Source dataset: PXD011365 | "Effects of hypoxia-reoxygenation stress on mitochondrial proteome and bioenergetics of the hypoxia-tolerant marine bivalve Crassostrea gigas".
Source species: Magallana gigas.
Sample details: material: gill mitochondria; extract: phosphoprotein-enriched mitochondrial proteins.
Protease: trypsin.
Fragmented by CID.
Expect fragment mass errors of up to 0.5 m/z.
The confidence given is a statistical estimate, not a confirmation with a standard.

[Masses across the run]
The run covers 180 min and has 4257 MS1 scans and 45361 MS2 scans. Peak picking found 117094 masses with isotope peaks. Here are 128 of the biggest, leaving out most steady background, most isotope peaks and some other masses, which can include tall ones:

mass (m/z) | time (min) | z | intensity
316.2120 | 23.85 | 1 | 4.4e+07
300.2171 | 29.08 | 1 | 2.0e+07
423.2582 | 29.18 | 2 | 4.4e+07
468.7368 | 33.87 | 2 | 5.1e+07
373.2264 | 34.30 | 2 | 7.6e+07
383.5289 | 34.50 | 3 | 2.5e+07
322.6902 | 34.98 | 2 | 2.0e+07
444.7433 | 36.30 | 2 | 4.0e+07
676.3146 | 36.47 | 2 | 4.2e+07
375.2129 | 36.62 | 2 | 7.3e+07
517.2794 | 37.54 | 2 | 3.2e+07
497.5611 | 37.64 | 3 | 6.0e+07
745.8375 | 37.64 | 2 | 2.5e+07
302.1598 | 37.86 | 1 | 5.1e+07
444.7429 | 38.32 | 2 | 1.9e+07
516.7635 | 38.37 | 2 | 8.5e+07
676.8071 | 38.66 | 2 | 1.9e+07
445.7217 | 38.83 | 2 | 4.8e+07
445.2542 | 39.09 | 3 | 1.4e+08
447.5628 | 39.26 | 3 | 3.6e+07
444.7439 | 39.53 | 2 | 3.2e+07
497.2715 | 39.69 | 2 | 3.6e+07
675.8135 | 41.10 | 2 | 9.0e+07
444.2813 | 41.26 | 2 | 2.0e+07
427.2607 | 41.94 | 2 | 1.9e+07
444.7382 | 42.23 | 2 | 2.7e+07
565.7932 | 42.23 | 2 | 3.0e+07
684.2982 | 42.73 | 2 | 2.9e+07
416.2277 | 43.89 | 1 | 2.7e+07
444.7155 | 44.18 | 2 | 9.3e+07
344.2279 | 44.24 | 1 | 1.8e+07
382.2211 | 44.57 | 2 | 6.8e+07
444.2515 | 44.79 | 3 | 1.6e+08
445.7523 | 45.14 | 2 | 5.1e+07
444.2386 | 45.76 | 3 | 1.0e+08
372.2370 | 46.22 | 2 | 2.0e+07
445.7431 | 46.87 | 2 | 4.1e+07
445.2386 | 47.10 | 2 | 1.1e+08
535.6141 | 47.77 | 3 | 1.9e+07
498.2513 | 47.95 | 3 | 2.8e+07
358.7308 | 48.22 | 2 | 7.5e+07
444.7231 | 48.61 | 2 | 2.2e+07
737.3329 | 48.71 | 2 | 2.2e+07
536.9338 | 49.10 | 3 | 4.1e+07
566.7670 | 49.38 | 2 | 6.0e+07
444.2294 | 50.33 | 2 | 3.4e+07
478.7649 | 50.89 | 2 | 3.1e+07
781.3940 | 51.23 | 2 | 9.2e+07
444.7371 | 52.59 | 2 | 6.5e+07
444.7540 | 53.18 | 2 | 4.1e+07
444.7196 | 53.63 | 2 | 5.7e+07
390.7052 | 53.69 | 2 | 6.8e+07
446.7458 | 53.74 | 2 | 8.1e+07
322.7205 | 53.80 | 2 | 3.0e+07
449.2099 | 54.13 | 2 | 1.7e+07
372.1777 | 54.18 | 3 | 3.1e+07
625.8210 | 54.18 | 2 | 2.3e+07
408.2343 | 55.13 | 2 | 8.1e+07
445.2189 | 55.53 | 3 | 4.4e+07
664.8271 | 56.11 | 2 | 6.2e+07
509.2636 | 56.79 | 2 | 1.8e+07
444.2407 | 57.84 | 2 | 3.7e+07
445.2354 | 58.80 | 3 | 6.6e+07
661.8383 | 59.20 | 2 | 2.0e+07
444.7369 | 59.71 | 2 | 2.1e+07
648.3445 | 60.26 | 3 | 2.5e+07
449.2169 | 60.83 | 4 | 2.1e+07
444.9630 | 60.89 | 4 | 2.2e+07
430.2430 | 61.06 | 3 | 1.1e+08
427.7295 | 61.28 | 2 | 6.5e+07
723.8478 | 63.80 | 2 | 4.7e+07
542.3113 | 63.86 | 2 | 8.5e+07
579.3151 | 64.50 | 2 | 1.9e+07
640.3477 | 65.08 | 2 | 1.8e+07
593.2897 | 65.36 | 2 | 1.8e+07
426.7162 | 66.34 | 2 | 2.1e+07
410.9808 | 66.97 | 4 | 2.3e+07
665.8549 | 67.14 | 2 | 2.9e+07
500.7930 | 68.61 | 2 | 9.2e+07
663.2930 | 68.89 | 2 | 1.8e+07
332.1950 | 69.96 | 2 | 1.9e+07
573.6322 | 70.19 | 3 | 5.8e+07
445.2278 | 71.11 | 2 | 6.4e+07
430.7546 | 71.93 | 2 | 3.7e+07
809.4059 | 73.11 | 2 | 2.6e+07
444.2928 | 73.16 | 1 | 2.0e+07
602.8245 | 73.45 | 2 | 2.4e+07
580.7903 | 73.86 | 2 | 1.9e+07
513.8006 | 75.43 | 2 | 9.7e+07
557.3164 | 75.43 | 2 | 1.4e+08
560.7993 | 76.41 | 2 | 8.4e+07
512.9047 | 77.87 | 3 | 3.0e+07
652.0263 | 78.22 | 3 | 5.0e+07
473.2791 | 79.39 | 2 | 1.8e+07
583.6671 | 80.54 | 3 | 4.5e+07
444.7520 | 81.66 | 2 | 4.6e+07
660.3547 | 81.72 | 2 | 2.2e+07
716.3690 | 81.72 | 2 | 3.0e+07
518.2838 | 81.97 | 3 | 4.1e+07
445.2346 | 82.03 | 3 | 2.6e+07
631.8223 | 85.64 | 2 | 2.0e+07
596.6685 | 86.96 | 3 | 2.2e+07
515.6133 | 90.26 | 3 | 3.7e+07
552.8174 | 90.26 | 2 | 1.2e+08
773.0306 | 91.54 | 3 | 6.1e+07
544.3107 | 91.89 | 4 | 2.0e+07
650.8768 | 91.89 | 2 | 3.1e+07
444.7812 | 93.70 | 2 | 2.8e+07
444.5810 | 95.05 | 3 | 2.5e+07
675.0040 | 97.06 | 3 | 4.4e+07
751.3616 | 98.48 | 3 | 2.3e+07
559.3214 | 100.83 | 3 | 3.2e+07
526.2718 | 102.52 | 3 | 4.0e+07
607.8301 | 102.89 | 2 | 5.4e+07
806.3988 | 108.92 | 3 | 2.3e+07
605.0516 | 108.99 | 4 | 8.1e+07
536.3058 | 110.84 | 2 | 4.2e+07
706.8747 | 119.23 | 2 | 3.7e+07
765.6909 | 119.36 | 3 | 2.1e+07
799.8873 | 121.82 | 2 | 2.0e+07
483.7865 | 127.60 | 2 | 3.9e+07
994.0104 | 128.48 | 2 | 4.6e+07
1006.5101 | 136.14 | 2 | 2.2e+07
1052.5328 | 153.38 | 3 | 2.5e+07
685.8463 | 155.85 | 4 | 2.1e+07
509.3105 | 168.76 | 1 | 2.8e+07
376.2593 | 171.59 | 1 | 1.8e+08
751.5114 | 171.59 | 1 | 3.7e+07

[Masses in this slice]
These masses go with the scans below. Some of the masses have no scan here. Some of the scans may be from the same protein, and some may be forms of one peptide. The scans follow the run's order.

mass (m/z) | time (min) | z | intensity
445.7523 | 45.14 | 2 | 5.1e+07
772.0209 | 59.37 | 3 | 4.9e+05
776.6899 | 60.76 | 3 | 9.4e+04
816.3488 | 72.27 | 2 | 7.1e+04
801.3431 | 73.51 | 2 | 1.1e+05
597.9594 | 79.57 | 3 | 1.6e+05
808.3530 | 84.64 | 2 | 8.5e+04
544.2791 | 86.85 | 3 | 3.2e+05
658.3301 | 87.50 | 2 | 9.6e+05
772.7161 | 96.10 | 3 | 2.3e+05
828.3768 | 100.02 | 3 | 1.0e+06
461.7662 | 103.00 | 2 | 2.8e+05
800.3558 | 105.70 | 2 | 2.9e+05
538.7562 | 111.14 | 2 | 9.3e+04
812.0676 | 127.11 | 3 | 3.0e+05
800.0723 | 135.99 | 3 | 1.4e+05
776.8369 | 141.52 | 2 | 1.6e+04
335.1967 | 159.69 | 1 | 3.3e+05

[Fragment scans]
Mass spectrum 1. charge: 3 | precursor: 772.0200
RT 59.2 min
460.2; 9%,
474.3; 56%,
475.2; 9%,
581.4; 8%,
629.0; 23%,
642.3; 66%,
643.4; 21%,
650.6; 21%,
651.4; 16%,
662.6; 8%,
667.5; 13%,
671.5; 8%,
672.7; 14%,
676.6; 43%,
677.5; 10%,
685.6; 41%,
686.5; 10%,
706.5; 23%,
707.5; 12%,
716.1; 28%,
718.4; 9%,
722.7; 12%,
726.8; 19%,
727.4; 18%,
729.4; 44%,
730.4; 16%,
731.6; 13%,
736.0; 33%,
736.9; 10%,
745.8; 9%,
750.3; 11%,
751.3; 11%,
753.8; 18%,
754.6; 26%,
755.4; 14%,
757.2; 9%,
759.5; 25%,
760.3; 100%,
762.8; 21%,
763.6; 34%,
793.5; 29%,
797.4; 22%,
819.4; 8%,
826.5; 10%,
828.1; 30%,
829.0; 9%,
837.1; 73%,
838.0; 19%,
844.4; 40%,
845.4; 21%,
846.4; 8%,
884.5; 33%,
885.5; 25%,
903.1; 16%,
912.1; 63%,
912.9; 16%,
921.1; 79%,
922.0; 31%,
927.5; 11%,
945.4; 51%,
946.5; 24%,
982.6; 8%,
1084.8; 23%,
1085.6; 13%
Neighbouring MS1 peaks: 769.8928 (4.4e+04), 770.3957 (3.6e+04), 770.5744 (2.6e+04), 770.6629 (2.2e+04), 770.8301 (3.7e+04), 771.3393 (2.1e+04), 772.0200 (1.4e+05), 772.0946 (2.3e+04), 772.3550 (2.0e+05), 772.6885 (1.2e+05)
Peptide call: HTLAGTTDSPC[+57.0215]DLTDSPAPTEK - confident
Source protein: Glycerol-3-phosphate dehydrogenase (A0A8W8L148, Magallana gigas)
Peak identities: y4+ 474.3; y6+ 642.3; y7+ 729.4; y8+ 844.4; y9+ 945.4; y12++ 667.5; y13++ 716.1; y14++ 759.5; b8+ 797.4; b9+ 884.5; b12++ 629.0; b13++ 685.6; b14++ 736.0; b15++ 793.5; b16++ 837.1; b18++ 921.1; b21++ 1084.8; y9-H2O+ 927.5; b13-H2O++ 676.6; b18-H2O++ 912.1; y4+ isotope 475.2; y6+ isotope 643.4; y7+ isotope 730.4; y8+ isotope 845.4

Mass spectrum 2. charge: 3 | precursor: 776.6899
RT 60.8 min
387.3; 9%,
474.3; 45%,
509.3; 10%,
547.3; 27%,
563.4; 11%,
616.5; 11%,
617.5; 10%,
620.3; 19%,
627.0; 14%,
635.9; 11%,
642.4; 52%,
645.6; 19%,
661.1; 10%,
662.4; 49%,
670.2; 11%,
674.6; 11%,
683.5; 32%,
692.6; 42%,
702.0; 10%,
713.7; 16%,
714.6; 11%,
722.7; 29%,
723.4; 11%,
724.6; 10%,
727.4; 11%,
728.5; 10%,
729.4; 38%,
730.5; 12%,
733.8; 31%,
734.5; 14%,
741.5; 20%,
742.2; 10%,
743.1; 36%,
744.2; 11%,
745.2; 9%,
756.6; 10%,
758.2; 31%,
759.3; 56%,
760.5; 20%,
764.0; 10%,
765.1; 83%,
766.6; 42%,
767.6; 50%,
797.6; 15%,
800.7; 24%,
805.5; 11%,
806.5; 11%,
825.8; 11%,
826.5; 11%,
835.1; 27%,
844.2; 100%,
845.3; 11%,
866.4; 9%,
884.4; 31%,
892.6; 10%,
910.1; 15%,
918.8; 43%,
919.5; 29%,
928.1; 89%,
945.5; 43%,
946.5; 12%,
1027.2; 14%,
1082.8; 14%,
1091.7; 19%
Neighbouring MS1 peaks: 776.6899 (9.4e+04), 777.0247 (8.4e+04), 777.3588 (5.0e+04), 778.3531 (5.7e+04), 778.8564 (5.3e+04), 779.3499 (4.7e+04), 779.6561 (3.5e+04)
Against scan 1, this peptide measures about 14.01 Da heavier. Shared peaks include that scan's b9+, y4+, y6+, y7+ and y9+. Moved by the same mass, divided by the ion's charge: scan 1's b12++ to 635.9, b13++ to 692.6, b14++ to 743.1, b16++ to 844.2, b18++ to 928.1.
Peptide call: HTLAGTTDSPC[+71.0371]DLTDSPAPTEK - leaning
Source protein: Glycerol-3-phosphate dehydrogenase (A0A8W8L148, Magallana gigas), if the peptide is right
Peak identities: y4+ 474.3; y6+ 642.4; y7+ 729.4; y9+ 945.5; y12++ 674.6; y14++ 766.6; b9+ 884.4; b12++ 635.9; b13++ 692.6; b14++ 743.1; b16++ 844.2; b17++ 892.6; b18++ 928.1; b20++ 1027.2; b21++ 1091.7; y8-H2O+ 826.5; b6-H2O+ 563.4; b13-H2O++ 683.5; b16-H2O++ 835.1; y7+ isotope 730.5; y9+ isotope 946.5

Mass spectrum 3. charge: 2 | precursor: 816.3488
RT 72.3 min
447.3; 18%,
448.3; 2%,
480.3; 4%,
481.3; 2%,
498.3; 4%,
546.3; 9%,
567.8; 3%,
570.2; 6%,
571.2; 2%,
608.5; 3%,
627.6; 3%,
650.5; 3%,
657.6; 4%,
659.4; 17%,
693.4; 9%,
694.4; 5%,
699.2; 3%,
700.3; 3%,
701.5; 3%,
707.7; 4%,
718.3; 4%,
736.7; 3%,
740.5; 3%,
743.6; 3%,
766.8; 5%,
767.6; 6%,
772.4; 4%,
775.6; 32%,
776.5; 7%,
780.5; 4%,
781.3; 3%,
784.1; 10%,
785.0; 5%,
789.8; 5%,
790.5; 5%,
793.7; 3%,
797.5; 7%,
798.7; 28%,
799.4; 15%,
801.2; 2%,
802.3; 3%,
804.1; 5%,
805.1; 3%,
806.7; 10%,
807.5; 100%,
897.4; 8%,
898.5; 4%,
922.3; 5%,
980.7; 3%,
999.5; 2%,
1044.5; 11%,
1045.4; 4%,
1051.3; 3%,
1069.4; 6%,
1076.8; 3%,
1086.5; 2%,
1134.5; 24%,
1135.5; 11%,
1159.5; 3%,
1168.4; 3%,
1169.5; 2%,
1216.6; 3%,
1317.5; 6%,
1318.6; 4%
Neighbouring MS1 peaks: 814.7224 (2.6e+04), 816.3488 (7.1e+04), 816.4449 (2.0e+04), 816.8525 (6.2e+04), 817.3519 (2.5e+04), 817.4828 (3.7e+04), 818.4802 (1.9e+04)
Peptide call: QWTGDM[+15.9949]GFM[+15.9949]VGTNR - confident
Source protein: Mammalian ependymin-related protein 1 (A0A8W8LRI1, Magallana gigas)
Peak identities: y4+ 447.3; y5+ 546.3; y6+ 693.4; y8+ 897.4; y9+ 1044.5; y10+ 1159.5; y11+ 1216.6; y12+ 1317.5; y12++ 659.4; b9+ 1086.5; b5-H2O+ 570.2; b6-NH3+ 718.3; b8-NH3+ 922.3; b9-NH3+ 1069.4; b10-NH3+ 1168.4; parent-H2O++ 807.5; y4+ isotope 448.3; y6+ isotope 694.4; y8+ isotope 898.5; y9+ isotope 1045.4; b10-NH3+ isotope 1169.5; y12+ isotope 1318.6

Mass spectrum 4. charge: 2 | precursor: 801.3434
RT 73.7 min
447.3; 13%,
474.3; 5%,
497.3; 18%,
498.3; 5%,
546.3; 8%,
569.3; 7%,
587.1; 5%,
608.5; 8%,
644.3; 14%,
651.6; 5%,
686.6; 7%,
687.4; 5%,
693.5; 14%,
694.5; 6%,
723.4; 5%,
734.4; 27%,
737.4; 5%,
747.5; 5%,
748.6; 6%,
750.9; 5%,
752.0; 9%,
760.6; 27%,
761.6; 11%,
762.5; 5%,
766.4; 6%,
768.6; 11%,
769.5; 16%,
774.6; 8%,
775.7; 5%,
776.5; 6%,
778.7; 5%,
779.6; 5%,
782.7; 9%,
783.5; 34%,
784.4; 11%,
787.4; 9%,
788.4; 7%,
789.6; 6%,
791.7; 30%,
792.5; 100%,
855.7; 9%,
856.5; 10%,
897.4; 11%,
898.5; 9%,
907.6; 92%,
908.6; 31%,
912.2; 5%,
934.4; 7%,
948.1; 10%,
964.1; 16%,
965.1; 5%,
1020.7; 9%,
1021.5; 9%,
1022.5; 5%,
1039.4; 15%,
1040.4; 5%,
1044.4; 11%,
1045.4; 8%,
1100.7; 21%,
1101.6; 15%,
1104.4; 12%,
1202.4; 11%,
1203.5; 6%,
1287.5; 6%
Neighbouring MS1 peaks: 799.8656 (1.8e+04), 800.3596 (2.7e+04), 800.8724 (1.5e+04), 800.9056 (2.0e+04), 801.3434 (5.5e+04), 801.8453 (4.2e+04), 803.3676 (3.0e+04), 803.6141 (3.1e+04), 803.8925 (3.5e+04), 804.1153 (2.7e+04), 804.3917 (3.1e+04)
Peptide call: QWAGDM[+15.9949]GFM[+15.9949]VGTNR - confident
Source protein: a variant or close relative of Mammalian ependymin-related protein 1 (A0A8W8LRI1, Magallana gigas)
Peak identities: y4+ 447.3; y5+ 546.3; y6+ 693.5; y8+ 897.4; y9+ 1044.4; y12+ 1287.5; y12++ 644.3; y13++ 737.4; b9-NH3+ 1039.4; parent-H2O++ 792.5; y6+ isotope 694.5; b9-NH3+ isotope 1040.4; y9+ isotope 1045.4

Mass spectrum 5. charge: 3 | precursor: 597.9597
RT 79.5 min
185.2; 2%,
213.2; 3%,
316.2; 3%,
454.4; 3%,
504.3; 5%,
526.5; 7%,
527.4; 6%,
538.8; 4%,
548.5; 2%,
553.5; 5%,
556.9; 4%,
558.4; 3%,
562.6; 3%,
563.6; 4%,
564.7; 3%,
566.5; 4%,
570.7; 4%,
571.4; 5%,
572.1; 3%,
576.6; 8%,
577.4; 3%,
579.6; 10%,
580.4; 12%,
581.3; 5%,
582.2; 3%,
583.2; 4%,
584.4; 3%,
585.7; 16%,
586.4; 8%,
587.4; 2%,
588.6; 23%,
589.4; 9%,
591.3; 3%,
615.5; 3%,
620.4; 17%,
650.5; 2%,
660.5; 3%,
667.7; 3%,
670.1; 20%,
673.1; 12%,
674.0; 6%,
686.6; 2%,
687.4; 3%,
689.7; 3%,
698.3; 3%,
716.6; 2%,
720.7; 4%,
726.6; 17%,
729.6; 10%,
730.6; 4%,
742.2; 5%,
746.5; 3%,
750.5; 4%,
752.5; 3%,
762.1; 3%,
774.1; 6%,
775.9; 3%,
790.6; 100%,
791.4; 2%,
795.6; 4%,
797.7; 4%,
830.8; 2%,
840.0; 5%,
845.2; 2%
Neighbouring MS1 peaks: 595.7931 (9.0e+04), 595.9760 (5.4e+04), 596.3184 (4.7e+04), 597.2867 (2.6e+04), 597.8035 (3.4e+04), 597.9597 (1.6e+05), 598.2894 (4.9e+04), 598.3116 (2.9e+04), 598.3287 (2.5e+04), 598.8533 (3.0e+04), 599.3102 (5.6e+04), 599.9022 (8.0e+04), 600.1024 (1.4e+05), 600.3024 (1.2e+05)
Peptide call: LVGALVYYDGQHDDAR - confident
Source protein: Glycerol-3-phosphate dehydrogenase (A0A8W8L148, Magallana gigas)
Peak identities: y10++ 620.4; y11++ 670.1; y12++ 726.6; y14++ 790.6; b2+ 213.2; b5+ 454.4; b6+ 553.5; a2+ 185.2

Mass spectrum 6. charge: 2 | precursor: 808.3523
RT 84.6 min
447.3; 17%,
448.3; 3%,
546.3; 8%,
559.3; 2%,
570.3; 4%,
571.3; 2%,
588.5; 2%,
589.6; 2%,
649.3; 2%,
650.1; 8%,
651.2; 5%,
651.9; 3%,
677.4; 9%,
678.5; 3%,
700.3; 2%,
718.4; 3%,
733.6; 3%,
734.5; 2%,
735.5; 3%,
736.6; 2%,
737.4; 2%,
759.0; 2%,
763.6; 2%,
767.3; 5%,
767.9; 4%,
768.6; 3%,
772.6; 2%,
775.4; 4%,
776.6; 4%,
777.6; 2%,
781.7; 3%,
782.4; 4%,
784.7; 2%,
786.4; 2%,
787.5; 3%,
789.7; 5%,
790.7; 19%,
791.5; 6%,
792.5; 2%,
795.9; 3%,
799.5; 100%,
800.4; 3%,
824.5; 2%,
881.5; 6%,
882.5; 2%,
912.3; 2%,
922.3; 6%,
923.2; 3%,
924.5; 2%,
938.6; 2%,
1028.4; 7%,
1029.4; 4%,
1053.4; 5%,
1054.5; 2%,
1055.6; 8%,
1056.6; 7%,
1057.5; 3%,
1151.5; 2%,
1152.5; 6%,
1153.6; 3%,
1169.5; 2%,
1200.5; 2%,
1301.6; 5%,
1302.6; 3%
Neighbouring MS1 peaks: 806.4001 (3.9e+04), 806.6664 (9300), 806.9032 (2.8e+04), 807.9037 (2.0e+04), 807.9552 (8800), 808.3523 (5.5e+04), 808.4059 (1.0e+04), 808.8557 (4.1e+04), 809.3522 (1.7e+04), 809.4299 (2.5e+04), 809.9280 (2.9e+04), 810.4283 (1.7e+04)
Against scan 3, the neutral mass is about 15.99 Da lighter. The peaks in common include that scan's y4+ and y5+. Shifted by that mass: scan 3's y6+ to 677.4, y8+ to 881.5, y9+ to 1028.4, y11+ to 1200.5, y12+ to 1301.6.
Peptide call: QWTGDM[+15.9949]GFMVGTNR - confident
Source protein: Mammalian ependymin-related protein 1 (A0A8W8LRI1, Magallana gigas)
Peak identities: y4+ 447.3; y5+ 546.3; y6+ 677.4; y7+ 824.5; y8+ 881.5; y9+ 1028.4; y11+ 1200.5; y12+ 1301.6; b10+ 1169.5; b5-H2O+ 570.3; b8-NH3+ 922.3; b9-NH3+ 1053.4; b10-H2O+ 1151.5; b10-NH3+ 1152.5; parent-H2O++ 799.5; y4+ isotope 448.3; y6+ isotope 678.5; y8+ isotope 882.5; b8-NH3+ isotope 923.2; y9+ isotope 1029.4; b9-NH3+ isotope 1054.5; b10-NH3+ isotope 1153.6; y12+ isotope 1302.6

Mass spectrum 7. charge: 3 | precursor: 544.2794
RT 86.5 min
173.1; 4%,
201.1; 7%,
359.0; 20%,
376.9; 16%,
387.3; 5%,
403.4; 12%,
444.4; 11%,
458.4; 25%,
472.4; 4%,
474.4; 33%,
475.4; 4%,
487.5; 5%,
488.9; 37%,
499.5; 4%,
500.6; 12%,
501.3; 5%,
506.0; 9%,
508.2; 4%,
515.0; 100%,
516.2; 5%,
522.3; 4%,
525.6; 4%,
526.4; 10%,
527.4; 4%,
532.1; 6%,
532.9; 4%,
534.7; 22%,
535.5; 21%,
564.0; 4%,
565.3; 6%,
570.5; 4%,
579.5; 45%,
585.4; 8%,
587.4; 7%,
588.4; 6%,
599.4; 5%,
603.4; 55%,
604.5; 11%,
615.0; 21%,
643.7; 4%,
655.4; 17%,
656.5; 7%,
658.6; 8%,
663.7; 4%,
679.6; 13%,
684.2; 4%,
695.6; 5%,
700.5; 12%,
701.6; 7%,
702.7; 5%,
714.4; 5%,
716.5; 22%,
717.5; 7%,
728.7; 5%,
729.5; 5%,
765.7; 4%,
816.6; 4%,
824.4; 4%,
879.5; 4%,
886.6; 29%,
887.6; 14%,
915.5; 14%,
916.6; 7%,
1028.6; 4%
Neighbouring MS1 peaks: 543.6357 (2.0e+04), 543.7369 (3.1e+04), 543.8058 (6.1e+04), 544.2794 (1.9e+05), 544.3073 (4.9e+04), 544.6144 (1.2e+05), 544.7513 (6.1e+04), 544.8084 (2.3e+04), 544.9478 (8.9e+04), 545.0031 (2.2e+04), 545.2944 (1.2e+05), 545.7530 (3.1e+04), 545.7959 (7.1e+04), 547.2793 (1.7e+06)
Peptide call: LHQEFPYLEAEVR - confident
Source protein: Glycerol-3-phosphate dehydrogenase (A0A8W8L148, Magallana gigas)
Peak identities: y3+ 403.4; y4+ 474.4; y5+ 603.4; y6+ 716.5; y6++ 359.0; y7+ 879.5; y8++ 488.9; b5+ 655.4; b6++ 376.9; b7+ 915.5; b7++ 458.4; b8+ 1028.6; b8++ 515.0; b9++ 579.5; b10++ 615.0; b11++ 679.6; y5-H2O+ 585.4; b8-H2O++ 506.0; y4+ isotope 475.4; y5+ isotope 604.5; b5+ isotope 656.5; y6+ isotope 717.5; b7+ isotope 916.6

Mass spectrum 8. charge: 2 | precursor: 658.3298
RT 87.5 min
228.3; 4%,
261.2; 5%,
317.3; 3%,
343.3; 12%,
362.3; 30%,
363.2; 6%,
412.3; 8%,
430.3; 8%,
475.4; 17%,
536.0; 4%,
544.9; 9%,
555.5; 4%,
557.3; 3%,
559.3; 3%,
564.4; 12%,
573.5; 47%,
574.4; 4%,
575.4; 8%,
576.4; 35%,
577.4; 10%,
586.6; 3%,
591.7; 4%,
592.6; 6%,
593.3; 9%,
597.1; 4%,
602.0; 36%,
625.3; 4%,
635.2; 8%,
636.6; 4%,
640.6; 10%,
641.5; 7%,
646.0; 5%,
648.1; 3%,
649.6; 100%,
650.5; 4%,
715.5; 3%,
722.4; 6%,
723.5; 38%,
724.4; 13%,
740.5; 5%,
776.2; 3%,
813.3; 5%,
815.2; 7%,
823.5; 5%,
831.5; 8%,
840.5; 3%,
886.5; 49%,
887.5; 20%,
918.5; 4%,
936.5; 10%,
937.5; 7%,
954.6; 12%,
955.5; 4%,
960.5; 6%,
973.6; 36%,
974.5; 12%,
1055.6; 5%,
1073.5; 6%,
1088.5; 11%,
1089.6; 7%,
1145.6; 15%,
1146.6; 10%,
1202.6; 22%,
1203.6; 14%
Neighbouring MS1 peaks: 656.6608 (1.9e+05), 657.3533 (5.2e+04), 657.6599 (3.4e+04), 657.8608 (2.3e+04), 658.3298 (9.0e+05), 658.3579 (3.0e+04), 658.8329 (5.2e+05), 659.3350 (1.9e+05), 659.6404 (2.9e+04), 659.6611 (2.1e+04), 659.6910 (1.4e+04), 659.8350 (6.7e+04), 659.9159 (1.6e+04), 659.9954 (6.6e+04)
Peptide call: IGGN[+0.9840]SYFTITNK - confident
Source protein: Mammalian ependymin-related protein 1 (A0A8W8LRI1, Magallana gigas)
Peak identities: y2+ 261.2; y3+ 362.3; y4+ 475.4; y5+ 576.4; y6+ 723.5; y7+ 886.5; y8+ 973.6; y9+ 1088.5; y9++ 544.9; y10+ 1145.6; y10++ 573.5; y11+ 1202.6; y11++ 602.0; b3+ 228.3; b4+ 343.3; b5+ 430.3; b6+ 593.3; b7+ 740.5; b9+ 954.6; b10+ 1055.6; y10-H2O++ 564.4; b5-H2O+ 412.3; b6-H2O+ 575.4; b7-H2O+ 722.4; b8-H2O+ 823.5; b9-H2O+ 936.5; parent-H2O++ 649.6; y3+ isotope 363.2; y5+ isotope 577.4; y6+ isotope 724.4; y7+ isotope 887.5; y8+ isotope 974.5; y9+ isotope 1089.6; y10+ isotope 1146.6; y11+ isotope 1203.6

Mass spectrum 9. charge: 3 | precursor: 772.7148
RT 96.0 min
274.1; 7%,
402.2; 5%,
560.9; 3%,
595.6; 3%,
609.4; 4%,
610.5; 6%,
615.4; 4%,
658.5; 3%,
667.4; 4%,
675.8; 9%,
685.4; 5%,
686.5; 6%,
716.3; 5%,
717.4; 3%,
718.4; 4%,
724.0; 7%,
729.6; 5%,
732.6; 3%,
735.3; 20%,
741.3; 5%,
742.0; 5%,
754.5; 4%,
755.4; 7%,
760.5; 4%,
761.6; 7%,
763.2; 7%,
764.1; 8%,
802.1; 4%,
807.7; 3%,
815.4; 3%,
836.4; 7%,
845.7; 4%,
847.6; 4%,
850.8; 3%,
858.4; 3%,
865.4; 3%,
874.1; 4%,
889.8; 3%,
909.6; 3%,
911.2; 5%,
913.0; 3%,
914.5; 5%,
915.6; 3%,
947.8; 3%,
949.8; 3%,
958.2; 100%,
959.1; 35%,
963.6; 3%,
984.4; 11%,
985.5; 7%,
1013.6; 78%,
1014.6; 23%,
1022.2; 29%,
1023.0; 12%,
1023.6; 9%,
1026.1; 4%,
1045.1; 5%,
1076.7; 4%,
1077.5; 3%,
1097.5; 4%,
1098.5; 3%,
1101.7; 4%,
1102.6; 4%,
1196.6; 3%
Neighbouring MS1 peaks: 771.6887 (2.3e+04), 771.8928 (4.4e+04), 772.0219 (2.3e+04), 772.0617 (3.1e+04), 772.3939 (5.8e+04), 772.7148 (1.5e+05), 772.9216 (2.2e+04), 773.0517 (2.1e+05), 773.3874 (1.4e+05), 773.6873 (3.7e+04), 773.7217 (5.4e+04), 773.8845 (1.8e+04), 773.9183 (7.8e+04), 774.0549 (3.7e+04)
Peptide call: IC[+57.0215]QPSQGVHIVLPDYYSPDK - confident
Source protein: Glycerol-3-phosphate dehydrogenase (A0A8W8L148, Magallana gigas)
Peak identities: y5+ 609.4; y8+ 984.4; y9+ 1097.5; y10+ 1196.6; y12++ 724.0; y14++ 802.1; y16++ 909.6; y17++ 958.2; y18++ 1022.2; y19+++ 735.3; b2+ 274.1; b3+ 402.2; b10++ 560.9; b11++ 610.5; y18-H2O+++ 675.8; b14-H2O++ 764.1; y8+ isotope 985.5; y9+ isotope 1098.5

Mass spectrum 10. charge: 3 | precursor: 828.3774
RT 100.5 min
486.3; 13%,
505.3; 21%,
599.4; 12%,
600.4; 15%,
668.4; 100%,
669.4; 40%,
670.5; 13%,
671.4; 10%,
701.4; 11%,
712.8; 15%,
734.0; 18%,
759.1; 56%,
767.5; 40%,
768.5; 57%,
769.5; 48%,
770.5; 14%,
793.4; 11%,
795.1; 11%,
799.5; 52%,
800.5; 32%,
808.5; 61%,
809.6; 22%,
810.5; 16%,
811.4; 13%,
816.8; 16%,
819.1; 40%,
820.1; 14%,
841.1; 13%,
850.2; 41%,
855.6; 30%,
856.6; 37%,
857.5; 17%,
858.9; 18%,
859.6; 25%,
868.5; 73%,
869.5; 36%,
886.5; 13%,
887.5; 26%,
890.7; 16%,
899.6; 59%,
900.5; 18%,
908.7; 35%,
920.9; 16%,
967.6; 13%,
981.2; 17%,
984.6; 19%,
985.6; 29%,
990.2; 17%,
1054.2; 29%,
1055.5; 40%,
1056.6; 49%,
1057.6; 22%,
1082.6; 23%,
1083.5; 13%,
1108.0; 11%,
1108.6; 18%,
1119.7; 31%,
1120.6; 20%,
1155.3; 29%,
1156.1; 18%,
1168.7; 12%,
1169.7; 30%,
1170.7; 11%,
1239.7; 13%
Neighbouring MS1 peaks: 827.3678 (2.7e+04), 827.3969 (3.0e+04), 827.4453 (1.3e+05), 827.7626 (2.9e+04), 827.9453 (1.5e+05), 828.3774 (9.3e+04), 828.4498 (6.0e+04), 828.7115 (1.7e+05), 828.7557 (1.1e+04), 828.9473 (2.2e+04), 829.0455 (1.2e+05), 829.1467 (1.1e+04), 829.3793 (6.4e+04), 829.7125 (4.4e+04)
Peptide call: AVSDTHMGTADDSLDVTVYQMAR - confident
Source protein: Mammalian ependymin-related protein 1 (A0A8W8LRI1, Magallana gigas)
Peak identities: y4+ 505.3; y5+ 668.4; y6+ 767.5; y7+ 868.5; y8+ 967.6; y9+ 1082.6; b10++ 486.3; b14++ 701.4; b15++ 759.1; b16++ 808.5; b17++ 858.9; b18++ 908.7; b19++ 990.2; b20++ 1054.2; b21++ 1119.7; b22++ 1155.3; b19-H2O++ 981.2; b8+ or b16-H2O++ 799.5; y5+ isotope 669.4; y7+ isotope 869.5; y9+ isotope 1083.5

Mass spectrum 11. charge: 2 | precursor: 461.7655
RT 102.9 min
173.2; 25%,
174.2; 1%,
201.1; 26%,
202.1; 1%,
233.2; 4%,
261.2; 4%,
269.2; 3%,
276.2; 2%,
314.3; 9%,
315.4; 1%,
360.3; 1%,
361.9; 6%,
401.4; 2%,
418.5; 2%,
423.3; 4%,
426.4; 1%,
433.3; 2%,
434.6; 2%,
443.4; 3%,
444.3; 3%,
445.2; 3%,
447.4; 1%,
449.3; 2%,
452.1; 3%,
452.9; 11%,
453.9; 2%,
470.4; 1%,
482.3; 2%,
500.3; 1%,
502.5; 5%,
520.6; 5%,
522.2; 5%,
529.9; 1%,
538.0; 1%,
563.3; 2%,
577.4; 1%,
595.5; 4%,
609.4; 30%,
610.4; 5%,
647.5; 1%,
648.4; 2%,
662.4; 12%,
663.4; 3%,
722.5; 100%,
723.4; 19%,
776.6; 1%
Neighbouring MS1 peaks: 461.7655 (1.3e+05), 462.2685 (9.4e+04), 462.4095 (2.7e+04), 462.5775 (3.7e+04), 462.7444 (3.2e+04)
Peptide call: SLLSVFEK - confident
Source protein: DCC-interacting protein 13-alpha (A0A8W8M171, Magallana gigas)
Peak identities: y3+ 423.3; y4+ 522.2; y5+ 609.4; y6+ 722.5; y6++ 361.9; b2+ 201.1; b3+ 314.3; b4+ 401.4; a2+ 173.2; parent-H2O++ 452.9; y5+ isotope 610.4; y6+ isotope 723.4

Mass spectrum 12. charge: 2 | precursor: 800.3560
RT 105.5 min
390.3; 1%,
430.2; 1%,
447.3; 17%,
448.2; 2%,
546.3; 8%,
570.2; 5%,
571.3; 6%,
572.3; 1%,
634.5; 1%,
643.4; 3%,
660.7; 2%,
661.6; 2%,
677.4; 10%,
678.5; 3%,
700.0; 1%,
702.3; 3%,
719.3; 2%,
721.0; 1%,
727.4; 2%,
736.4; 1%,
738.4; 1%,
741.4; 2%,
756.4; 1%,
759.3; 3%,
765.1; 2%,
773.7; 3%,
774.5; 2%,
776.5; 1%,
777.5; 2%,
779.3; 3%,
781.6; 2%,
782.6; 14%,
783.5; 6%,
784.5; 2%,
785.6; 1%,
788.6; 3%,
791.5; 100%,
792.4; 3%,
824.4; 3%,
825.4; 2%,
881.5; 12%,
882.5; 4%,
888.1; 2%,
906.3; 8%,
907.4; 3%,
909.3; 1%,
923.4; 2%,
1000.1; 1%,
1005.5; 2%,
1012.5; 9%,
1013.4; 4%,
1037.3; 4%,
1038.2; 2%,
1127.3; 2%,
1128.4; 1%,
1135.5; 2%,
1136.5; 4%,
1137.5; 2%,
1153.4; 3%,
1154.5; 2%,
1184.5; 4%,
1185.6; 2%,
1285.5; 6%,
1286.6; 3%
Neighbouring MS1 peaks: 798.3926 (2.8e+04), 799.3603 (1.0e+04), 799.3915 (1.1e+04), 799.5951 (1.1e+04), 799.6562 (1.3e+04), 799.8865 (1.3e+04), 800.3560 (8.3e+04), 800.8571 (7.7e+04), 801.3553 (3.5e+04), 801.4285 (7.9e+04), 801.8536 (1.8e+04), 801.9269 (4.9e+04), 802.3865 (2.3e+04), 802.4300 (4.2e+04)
Against scan 6, the neutral mass is about 15.99 Da lighter. Recurring here: scan 6's y4+, y5+, y6+, y7+ and y8+. Shifted by that mass: scan 6's b10+ to 1153.4, y9+ to 1012.5, y11+ to 1184.5, y12+ to 1285.5.
Peptide call: QWTGDMGFMVGTNR - confident
Source protein: Mammalian ependymin-related protein 1 (A0A8W8LRI1, Magallana gigas)
Peak identities: y4+ 447.3; y5+ 546.3; y6+ 677.4; y7+ 824.4; y8+ 881.5; y9+ 1012.5; y11+ 1184.5; y12+ 1285.5; y12++ 643.4; b6+ 719.3; b10+ 1153.4; b5-H2O+ 570.2; b5-NH3+ 571.3; b6-NH3+ 702.3; b7-NH3+ 759.3; b8-NH3+ 906.3; b9-NH3+ 1037.3; b10-NH3+ 1136.5; parent-H2O++ 791.5; y4+ isotope 448.2; b5-NH3+ isotope 572.3; y6+ isotope 678.5; y7+ isotope 825.4; y8+ isotope 882.5; b8-NH3+ isotope 907.4; y9+ isotope 1013.4; b9-NH3+ isotope 1038.2; b10-NH3+ isotope 1137.5; b10+ isotope 1154.5; y11+ isotope 1185.6; y12+ isotope 1286.6

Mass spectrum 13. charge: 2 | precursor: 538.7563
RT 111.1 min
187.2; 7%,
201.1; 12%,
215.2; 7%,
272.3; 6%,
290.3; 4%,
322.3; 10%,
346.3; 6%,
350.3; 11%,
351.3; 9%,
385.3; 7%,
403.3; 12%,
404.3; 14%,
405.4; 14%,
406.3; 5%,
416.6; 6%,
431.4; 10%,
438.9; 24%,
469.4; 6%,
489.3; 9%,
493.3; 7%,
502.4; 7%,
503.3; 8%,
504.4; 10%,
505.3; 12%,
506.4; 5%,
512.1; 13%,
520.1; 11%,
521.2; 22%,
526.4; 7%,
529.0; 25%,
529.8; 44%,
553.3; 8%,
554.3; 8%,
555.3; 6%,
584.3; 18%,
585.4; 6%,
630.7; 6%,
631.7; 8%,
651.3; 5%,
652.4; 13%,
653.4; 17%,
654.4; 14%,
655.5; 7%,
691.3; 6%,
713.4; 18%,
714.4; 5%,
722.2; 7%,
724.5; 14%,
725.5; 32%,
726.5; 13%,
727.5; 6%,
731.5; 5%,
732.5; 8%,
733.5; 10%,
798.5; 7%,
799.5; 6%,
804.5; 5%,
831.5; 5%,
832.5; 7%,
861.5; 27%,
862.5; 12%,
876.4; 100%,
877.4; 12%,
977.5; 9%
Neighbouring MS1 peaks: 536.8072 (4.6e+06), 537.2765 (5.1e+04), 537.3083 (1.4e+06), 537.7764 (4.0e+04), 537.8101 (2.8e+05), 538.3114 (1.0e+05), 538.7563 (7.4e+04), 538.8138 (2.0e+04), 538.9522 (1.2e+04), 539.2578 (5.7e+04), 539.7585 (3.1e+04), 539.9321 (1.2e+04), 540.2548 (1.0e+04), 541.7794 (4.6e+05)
Peptide call: VTYEDFFR - confident
Source protein: EF-hand domain-containing protein (A0A8W8NR95, Magallana gigas)
Peak identities: y2+ 322.3; y3+ 469.4; y4+ 584.3; y5+ 713.4; y6+ 876.4; y6++ 438.9; y7+ 977.5; y7++ 489.3; b2+ 201.1; b4+ 493.3; b3-H2O+ 346.3; parent-H2O++ 529.8; y4+ isotope 585.4; y5+ isotope 714.4; y6+ isotope 877.4

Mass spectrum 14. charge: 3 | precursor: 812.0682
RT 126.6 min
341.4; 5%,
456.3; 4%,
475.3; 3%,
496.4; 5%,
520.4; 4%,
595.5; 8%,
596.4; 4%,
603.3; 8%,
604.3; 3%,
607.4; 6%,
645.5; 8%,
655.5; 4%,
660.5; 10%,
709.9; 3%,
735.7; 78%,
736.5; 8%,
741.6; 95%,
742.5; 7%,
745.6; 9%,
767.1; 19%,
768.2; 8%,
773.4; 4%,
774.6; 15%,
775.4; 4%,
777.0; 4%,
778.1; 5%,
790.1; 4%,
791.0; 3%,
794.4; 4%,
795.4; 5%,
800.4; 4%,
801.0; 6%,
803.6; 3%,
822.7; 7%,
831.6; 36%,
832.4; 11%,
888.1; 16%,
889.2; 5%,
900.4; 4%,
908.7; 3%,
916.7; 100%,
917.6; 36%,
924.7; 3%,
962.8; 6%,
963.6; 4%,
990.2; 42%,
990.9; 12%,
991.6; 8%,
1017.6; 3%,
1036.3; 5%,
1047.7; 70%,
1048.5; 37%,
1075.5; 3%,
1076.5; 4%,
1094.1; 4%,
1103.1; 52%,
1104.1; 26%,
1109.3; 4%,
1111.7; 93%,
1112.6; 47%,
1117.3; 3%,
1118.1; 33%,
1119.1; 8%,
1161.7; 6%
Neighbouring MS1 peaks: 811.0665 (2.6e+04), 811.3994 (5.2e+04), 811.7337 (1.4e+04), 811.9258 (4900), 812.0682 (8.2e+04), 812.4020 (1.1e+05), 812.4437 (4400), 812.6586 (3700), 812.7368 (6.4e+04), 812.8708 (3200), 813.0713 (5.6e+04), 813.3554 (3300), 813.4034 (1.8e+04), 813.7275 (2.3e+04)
Peptide call: LVQDFGLENEVAQHLASTYGDK - confident
Source protein: Glycerol-3-phosphate dehydrogenase (A0A8W8L148, Magallana gigas)
Peak identities: y7+ 741.6; y9+ 991.6; y12++ 645.5; y13++ 709.9; y14++ 767.1; y15++ 831.6; y16++ 888.1; y17++ 916.7; y18++ 990.2; y19++ 1047.7; y20++ 1111.7; y21+++ 774.6; b3+ 341.4; b4+ 456.3; b5+ 603.3; b6+ 660.5; b7+ 773.4; a7+ 745.6; b5+ isotope 604.3; y7+ isotope 742.5

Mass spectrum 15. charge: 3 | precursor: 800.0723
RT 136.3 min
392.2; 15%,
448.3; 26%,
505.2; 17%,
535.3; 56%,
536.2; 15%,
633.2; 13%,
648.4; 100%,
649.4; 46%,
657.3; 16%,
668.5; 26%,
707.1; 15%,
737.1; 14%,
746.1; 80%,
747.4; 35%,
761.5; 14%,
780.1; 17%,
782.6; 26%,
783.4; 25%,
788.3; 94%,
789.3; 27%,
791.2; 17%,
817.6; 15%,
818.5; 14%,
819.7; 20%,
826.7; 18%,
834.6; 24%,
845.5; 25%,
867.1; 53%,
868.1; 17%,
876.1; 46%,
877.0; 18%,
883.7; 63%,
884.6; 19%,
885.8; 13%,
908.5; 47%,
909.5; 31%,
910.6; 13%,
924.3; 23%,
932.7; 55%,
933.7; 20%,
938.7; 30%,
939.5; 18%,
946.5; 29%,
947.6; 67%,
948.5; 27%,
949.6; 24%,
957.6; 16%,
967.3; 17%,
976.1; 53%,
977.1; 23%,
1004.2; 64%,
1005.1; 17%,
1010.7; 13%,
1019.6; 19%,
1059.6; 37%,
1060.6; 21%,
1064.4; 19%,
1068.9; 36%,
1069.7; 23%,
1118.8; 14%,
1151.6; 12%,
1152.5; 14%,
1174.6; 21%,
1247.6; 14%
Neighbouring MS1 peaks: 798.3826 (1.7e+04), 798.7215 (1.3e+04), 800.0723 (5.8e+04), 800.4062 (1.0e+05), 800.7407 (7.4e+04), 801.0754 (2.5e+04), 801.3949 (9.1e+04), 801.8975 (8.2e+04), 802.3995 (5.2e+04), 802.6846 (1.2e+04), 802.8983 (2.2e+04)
Peptide call: DFEIQKFPLESDDSVLSSTLK - confident
Source protein: DCC-interacting protein 13-alpha (A0A8W8M171, Magallana gigas)
Peak identities: y4+ 448.3; y5+ 535.3; y6+ 648.4; y7+ 747.4; y8+ 834.6; y10+ 1064.4; y11+ 1151.6; y14++ 746.1; y15++ 819.7; y16++ 883.7; y17++ 947.6; y18++ 1004.2; y19++ 1068.9; b3+ 392.2; b4+ 505.2; b6+ 761.5; b7+ 908.5; b10+ 1247.6; b14++ 826.7; b15++ 876.1; b16++ 932.7; b17++ 976.1; b18++ 1019.6; b15-H2O++ 867.1; y5+ isotope 536.2; y6+ isotope 649.4; b7+ isotope 909.5

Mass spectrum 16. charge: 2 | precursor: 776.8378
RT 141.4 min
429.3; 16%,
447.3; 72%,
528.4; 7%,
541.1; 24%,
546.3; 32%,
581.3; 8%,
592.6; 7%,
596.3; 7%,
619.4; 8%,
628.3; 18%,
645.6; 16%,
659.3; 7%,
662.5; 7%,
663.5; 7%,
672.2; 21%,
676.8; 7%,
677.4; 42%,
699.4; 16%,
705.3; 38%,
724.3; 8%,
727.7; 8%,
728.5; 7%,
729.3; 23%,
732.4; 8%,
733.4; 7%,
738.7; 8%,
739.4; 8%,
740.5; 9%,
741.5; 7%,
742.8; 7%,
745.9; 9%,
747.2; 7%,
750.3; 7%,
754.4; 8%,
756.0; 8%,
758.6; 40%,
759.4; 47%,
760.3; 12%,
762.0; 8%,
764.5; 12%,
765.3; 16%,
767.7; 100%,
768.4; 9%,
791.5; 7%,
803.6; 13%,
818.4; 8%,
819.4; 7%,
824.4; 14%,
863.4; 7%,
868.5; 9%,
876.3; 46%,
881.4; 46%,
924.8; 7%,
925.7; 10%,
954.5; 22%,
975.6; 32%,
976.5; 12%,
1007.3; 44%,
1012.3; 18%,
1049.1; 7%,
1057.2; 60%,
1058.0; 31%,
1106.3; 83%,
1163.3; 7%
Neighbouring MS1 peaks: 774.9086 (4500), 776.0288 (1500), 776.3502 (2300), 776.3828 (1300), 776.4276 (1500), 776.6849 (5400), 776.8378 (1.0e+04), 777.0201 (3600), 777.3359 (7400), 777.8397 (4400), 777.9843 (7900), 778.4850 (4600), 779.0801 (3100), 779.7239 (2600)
Peptide call: [-17.0265]-QWAGDMGFMVGTNR - confident
Source protein: a variant or close relative of Mammalian ependymin-related protein 1 (A0A8W8LRI1, Magallana gigas)
Peak identities: y4+ 447.3; y5+ 546.3; y6+ 677.4; y7+ 824.4; y8+ 881.4; y9+ 1012.3; y12++ 628.3; b5+ 541.1; b6+ 672.2; b7+ 729.3; b8+ 876.3; b9+ 1007.3; b10+ 1106.3; b11+ 1163.3; y4-H2O+ 429.3; y5-H2O+ 528.4; y6-H2O+ 659.3; y8-H2O+ 863.4; parent-H2O++ 767.7

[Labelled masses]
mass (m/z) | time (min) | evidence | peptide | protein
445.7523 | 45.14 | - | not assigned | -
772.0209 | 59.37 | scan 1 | HTLAGTTDSPC[+57.0215]DLTDSPAPTEK | Glycerol-3-phosphate dehydrogenase (A0A8W8L148)
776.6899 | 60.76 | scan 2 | HTLAGTTDSPC[+71.0371]DLTDSPAPTEK (uncertain) | Glycerol-3-phosphate dehydrogenase (A0A8W8L148), if the peptide is right
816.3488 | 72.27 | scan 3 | QWTGDM[+15.9949]GFM[+15.9949]VGTNR | Mammalian ependymin-related protein 1 (A0A8W8LRI1)
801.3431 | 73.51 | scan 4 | QWAGDM[+15.9949]GFM[+15.9949]VGTNR | a variant or close relative of Mammalian ependymin-related protein 1 (A0A8W8LRI1)
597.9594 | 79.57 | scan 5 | LVGALVYYDGQHDDAR | Glycerol-3-phosphate dehydrogenase (A0A8W8L148)
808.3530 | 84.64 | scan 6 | QWTGDM[+15.9949]GFMVGTNR | Mammalian ependymin-related protein 1 (A0A8W8LRI1)
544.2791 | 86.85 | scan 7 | LHQEFPYLEAEVR | Glycerol-3-phosphate dehydrogenase (A0A8W8L148)
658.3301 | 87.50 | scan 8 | IGGN[+0.9840]SYFTITNK | Mammalian ependymin-related protein 1 (A0A8W8LRI1)
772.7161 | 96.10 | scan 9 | IC[+57.0215]QPSQGVHIVLPDYYSPDK | Glycerol-3-phosphate dehydrogenase (A0A8W8L148)
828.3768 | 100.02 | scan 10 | AVSDTHMGTADDSLDVTVYQMAR | Mammalian ependymin-related protein 1 (A0A8W8LRI1)
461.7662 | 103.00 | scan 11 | SLLSVFEK | DCC-interacting protein 13-alpha (A0A8W8M171)
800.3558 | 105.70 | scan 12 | QWTGDMGFMVGTNR | Mammalian ependymin-related protein 1 (A0A8W8LRI1)
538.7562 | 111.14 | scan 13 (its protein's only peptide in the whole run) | VTYEDFFR | EF-hand domain-containing protein (A0A8W8NR95) (rests on one peptide)
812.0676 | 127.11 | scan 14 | LVQDFGLENEVAQHLASTYGDK | Glycerol-3-phosphate dehydrogenase (A0A8W8L148)
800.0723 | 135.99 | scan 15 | DFEIQKFPLESDDSVLSSTLK | DCC-interacting protein 13-alpha (A0A8W8M171)
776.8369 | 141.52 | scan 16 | [-17.0265]-QWAGDMGFMVGTNR | a variant or close relative of Mammalian ependymin-related protein 1 (A0A8W8LRI1)
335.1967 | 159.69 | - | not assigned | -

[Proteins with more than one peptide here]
- Scans 1, 5, 7, 9 and 14: 5 peptides of Glycerol-3-phosphate dehydrogenase (A0A8W8L148, Magallana gigas). These scans cover residues 209-224, 304-323, 345-366, 480-501 and 523-535 of its 743 residues. Scan 2 may belong here too.
- Scans 3, 4, 6, 8, 10, 12 and 16: 4 peptides of Mammalian ependymin-related protein 1 (A0A8W8LRI1, Magallana gigas) or of its close relatives.
- Scans 11 and 15: 2 peptides of DCC-interacting protein 13-alpha (A0A8W8M171, Magallana gigas). These scans cover residues 20-27 and 66-86 of its 752 residues.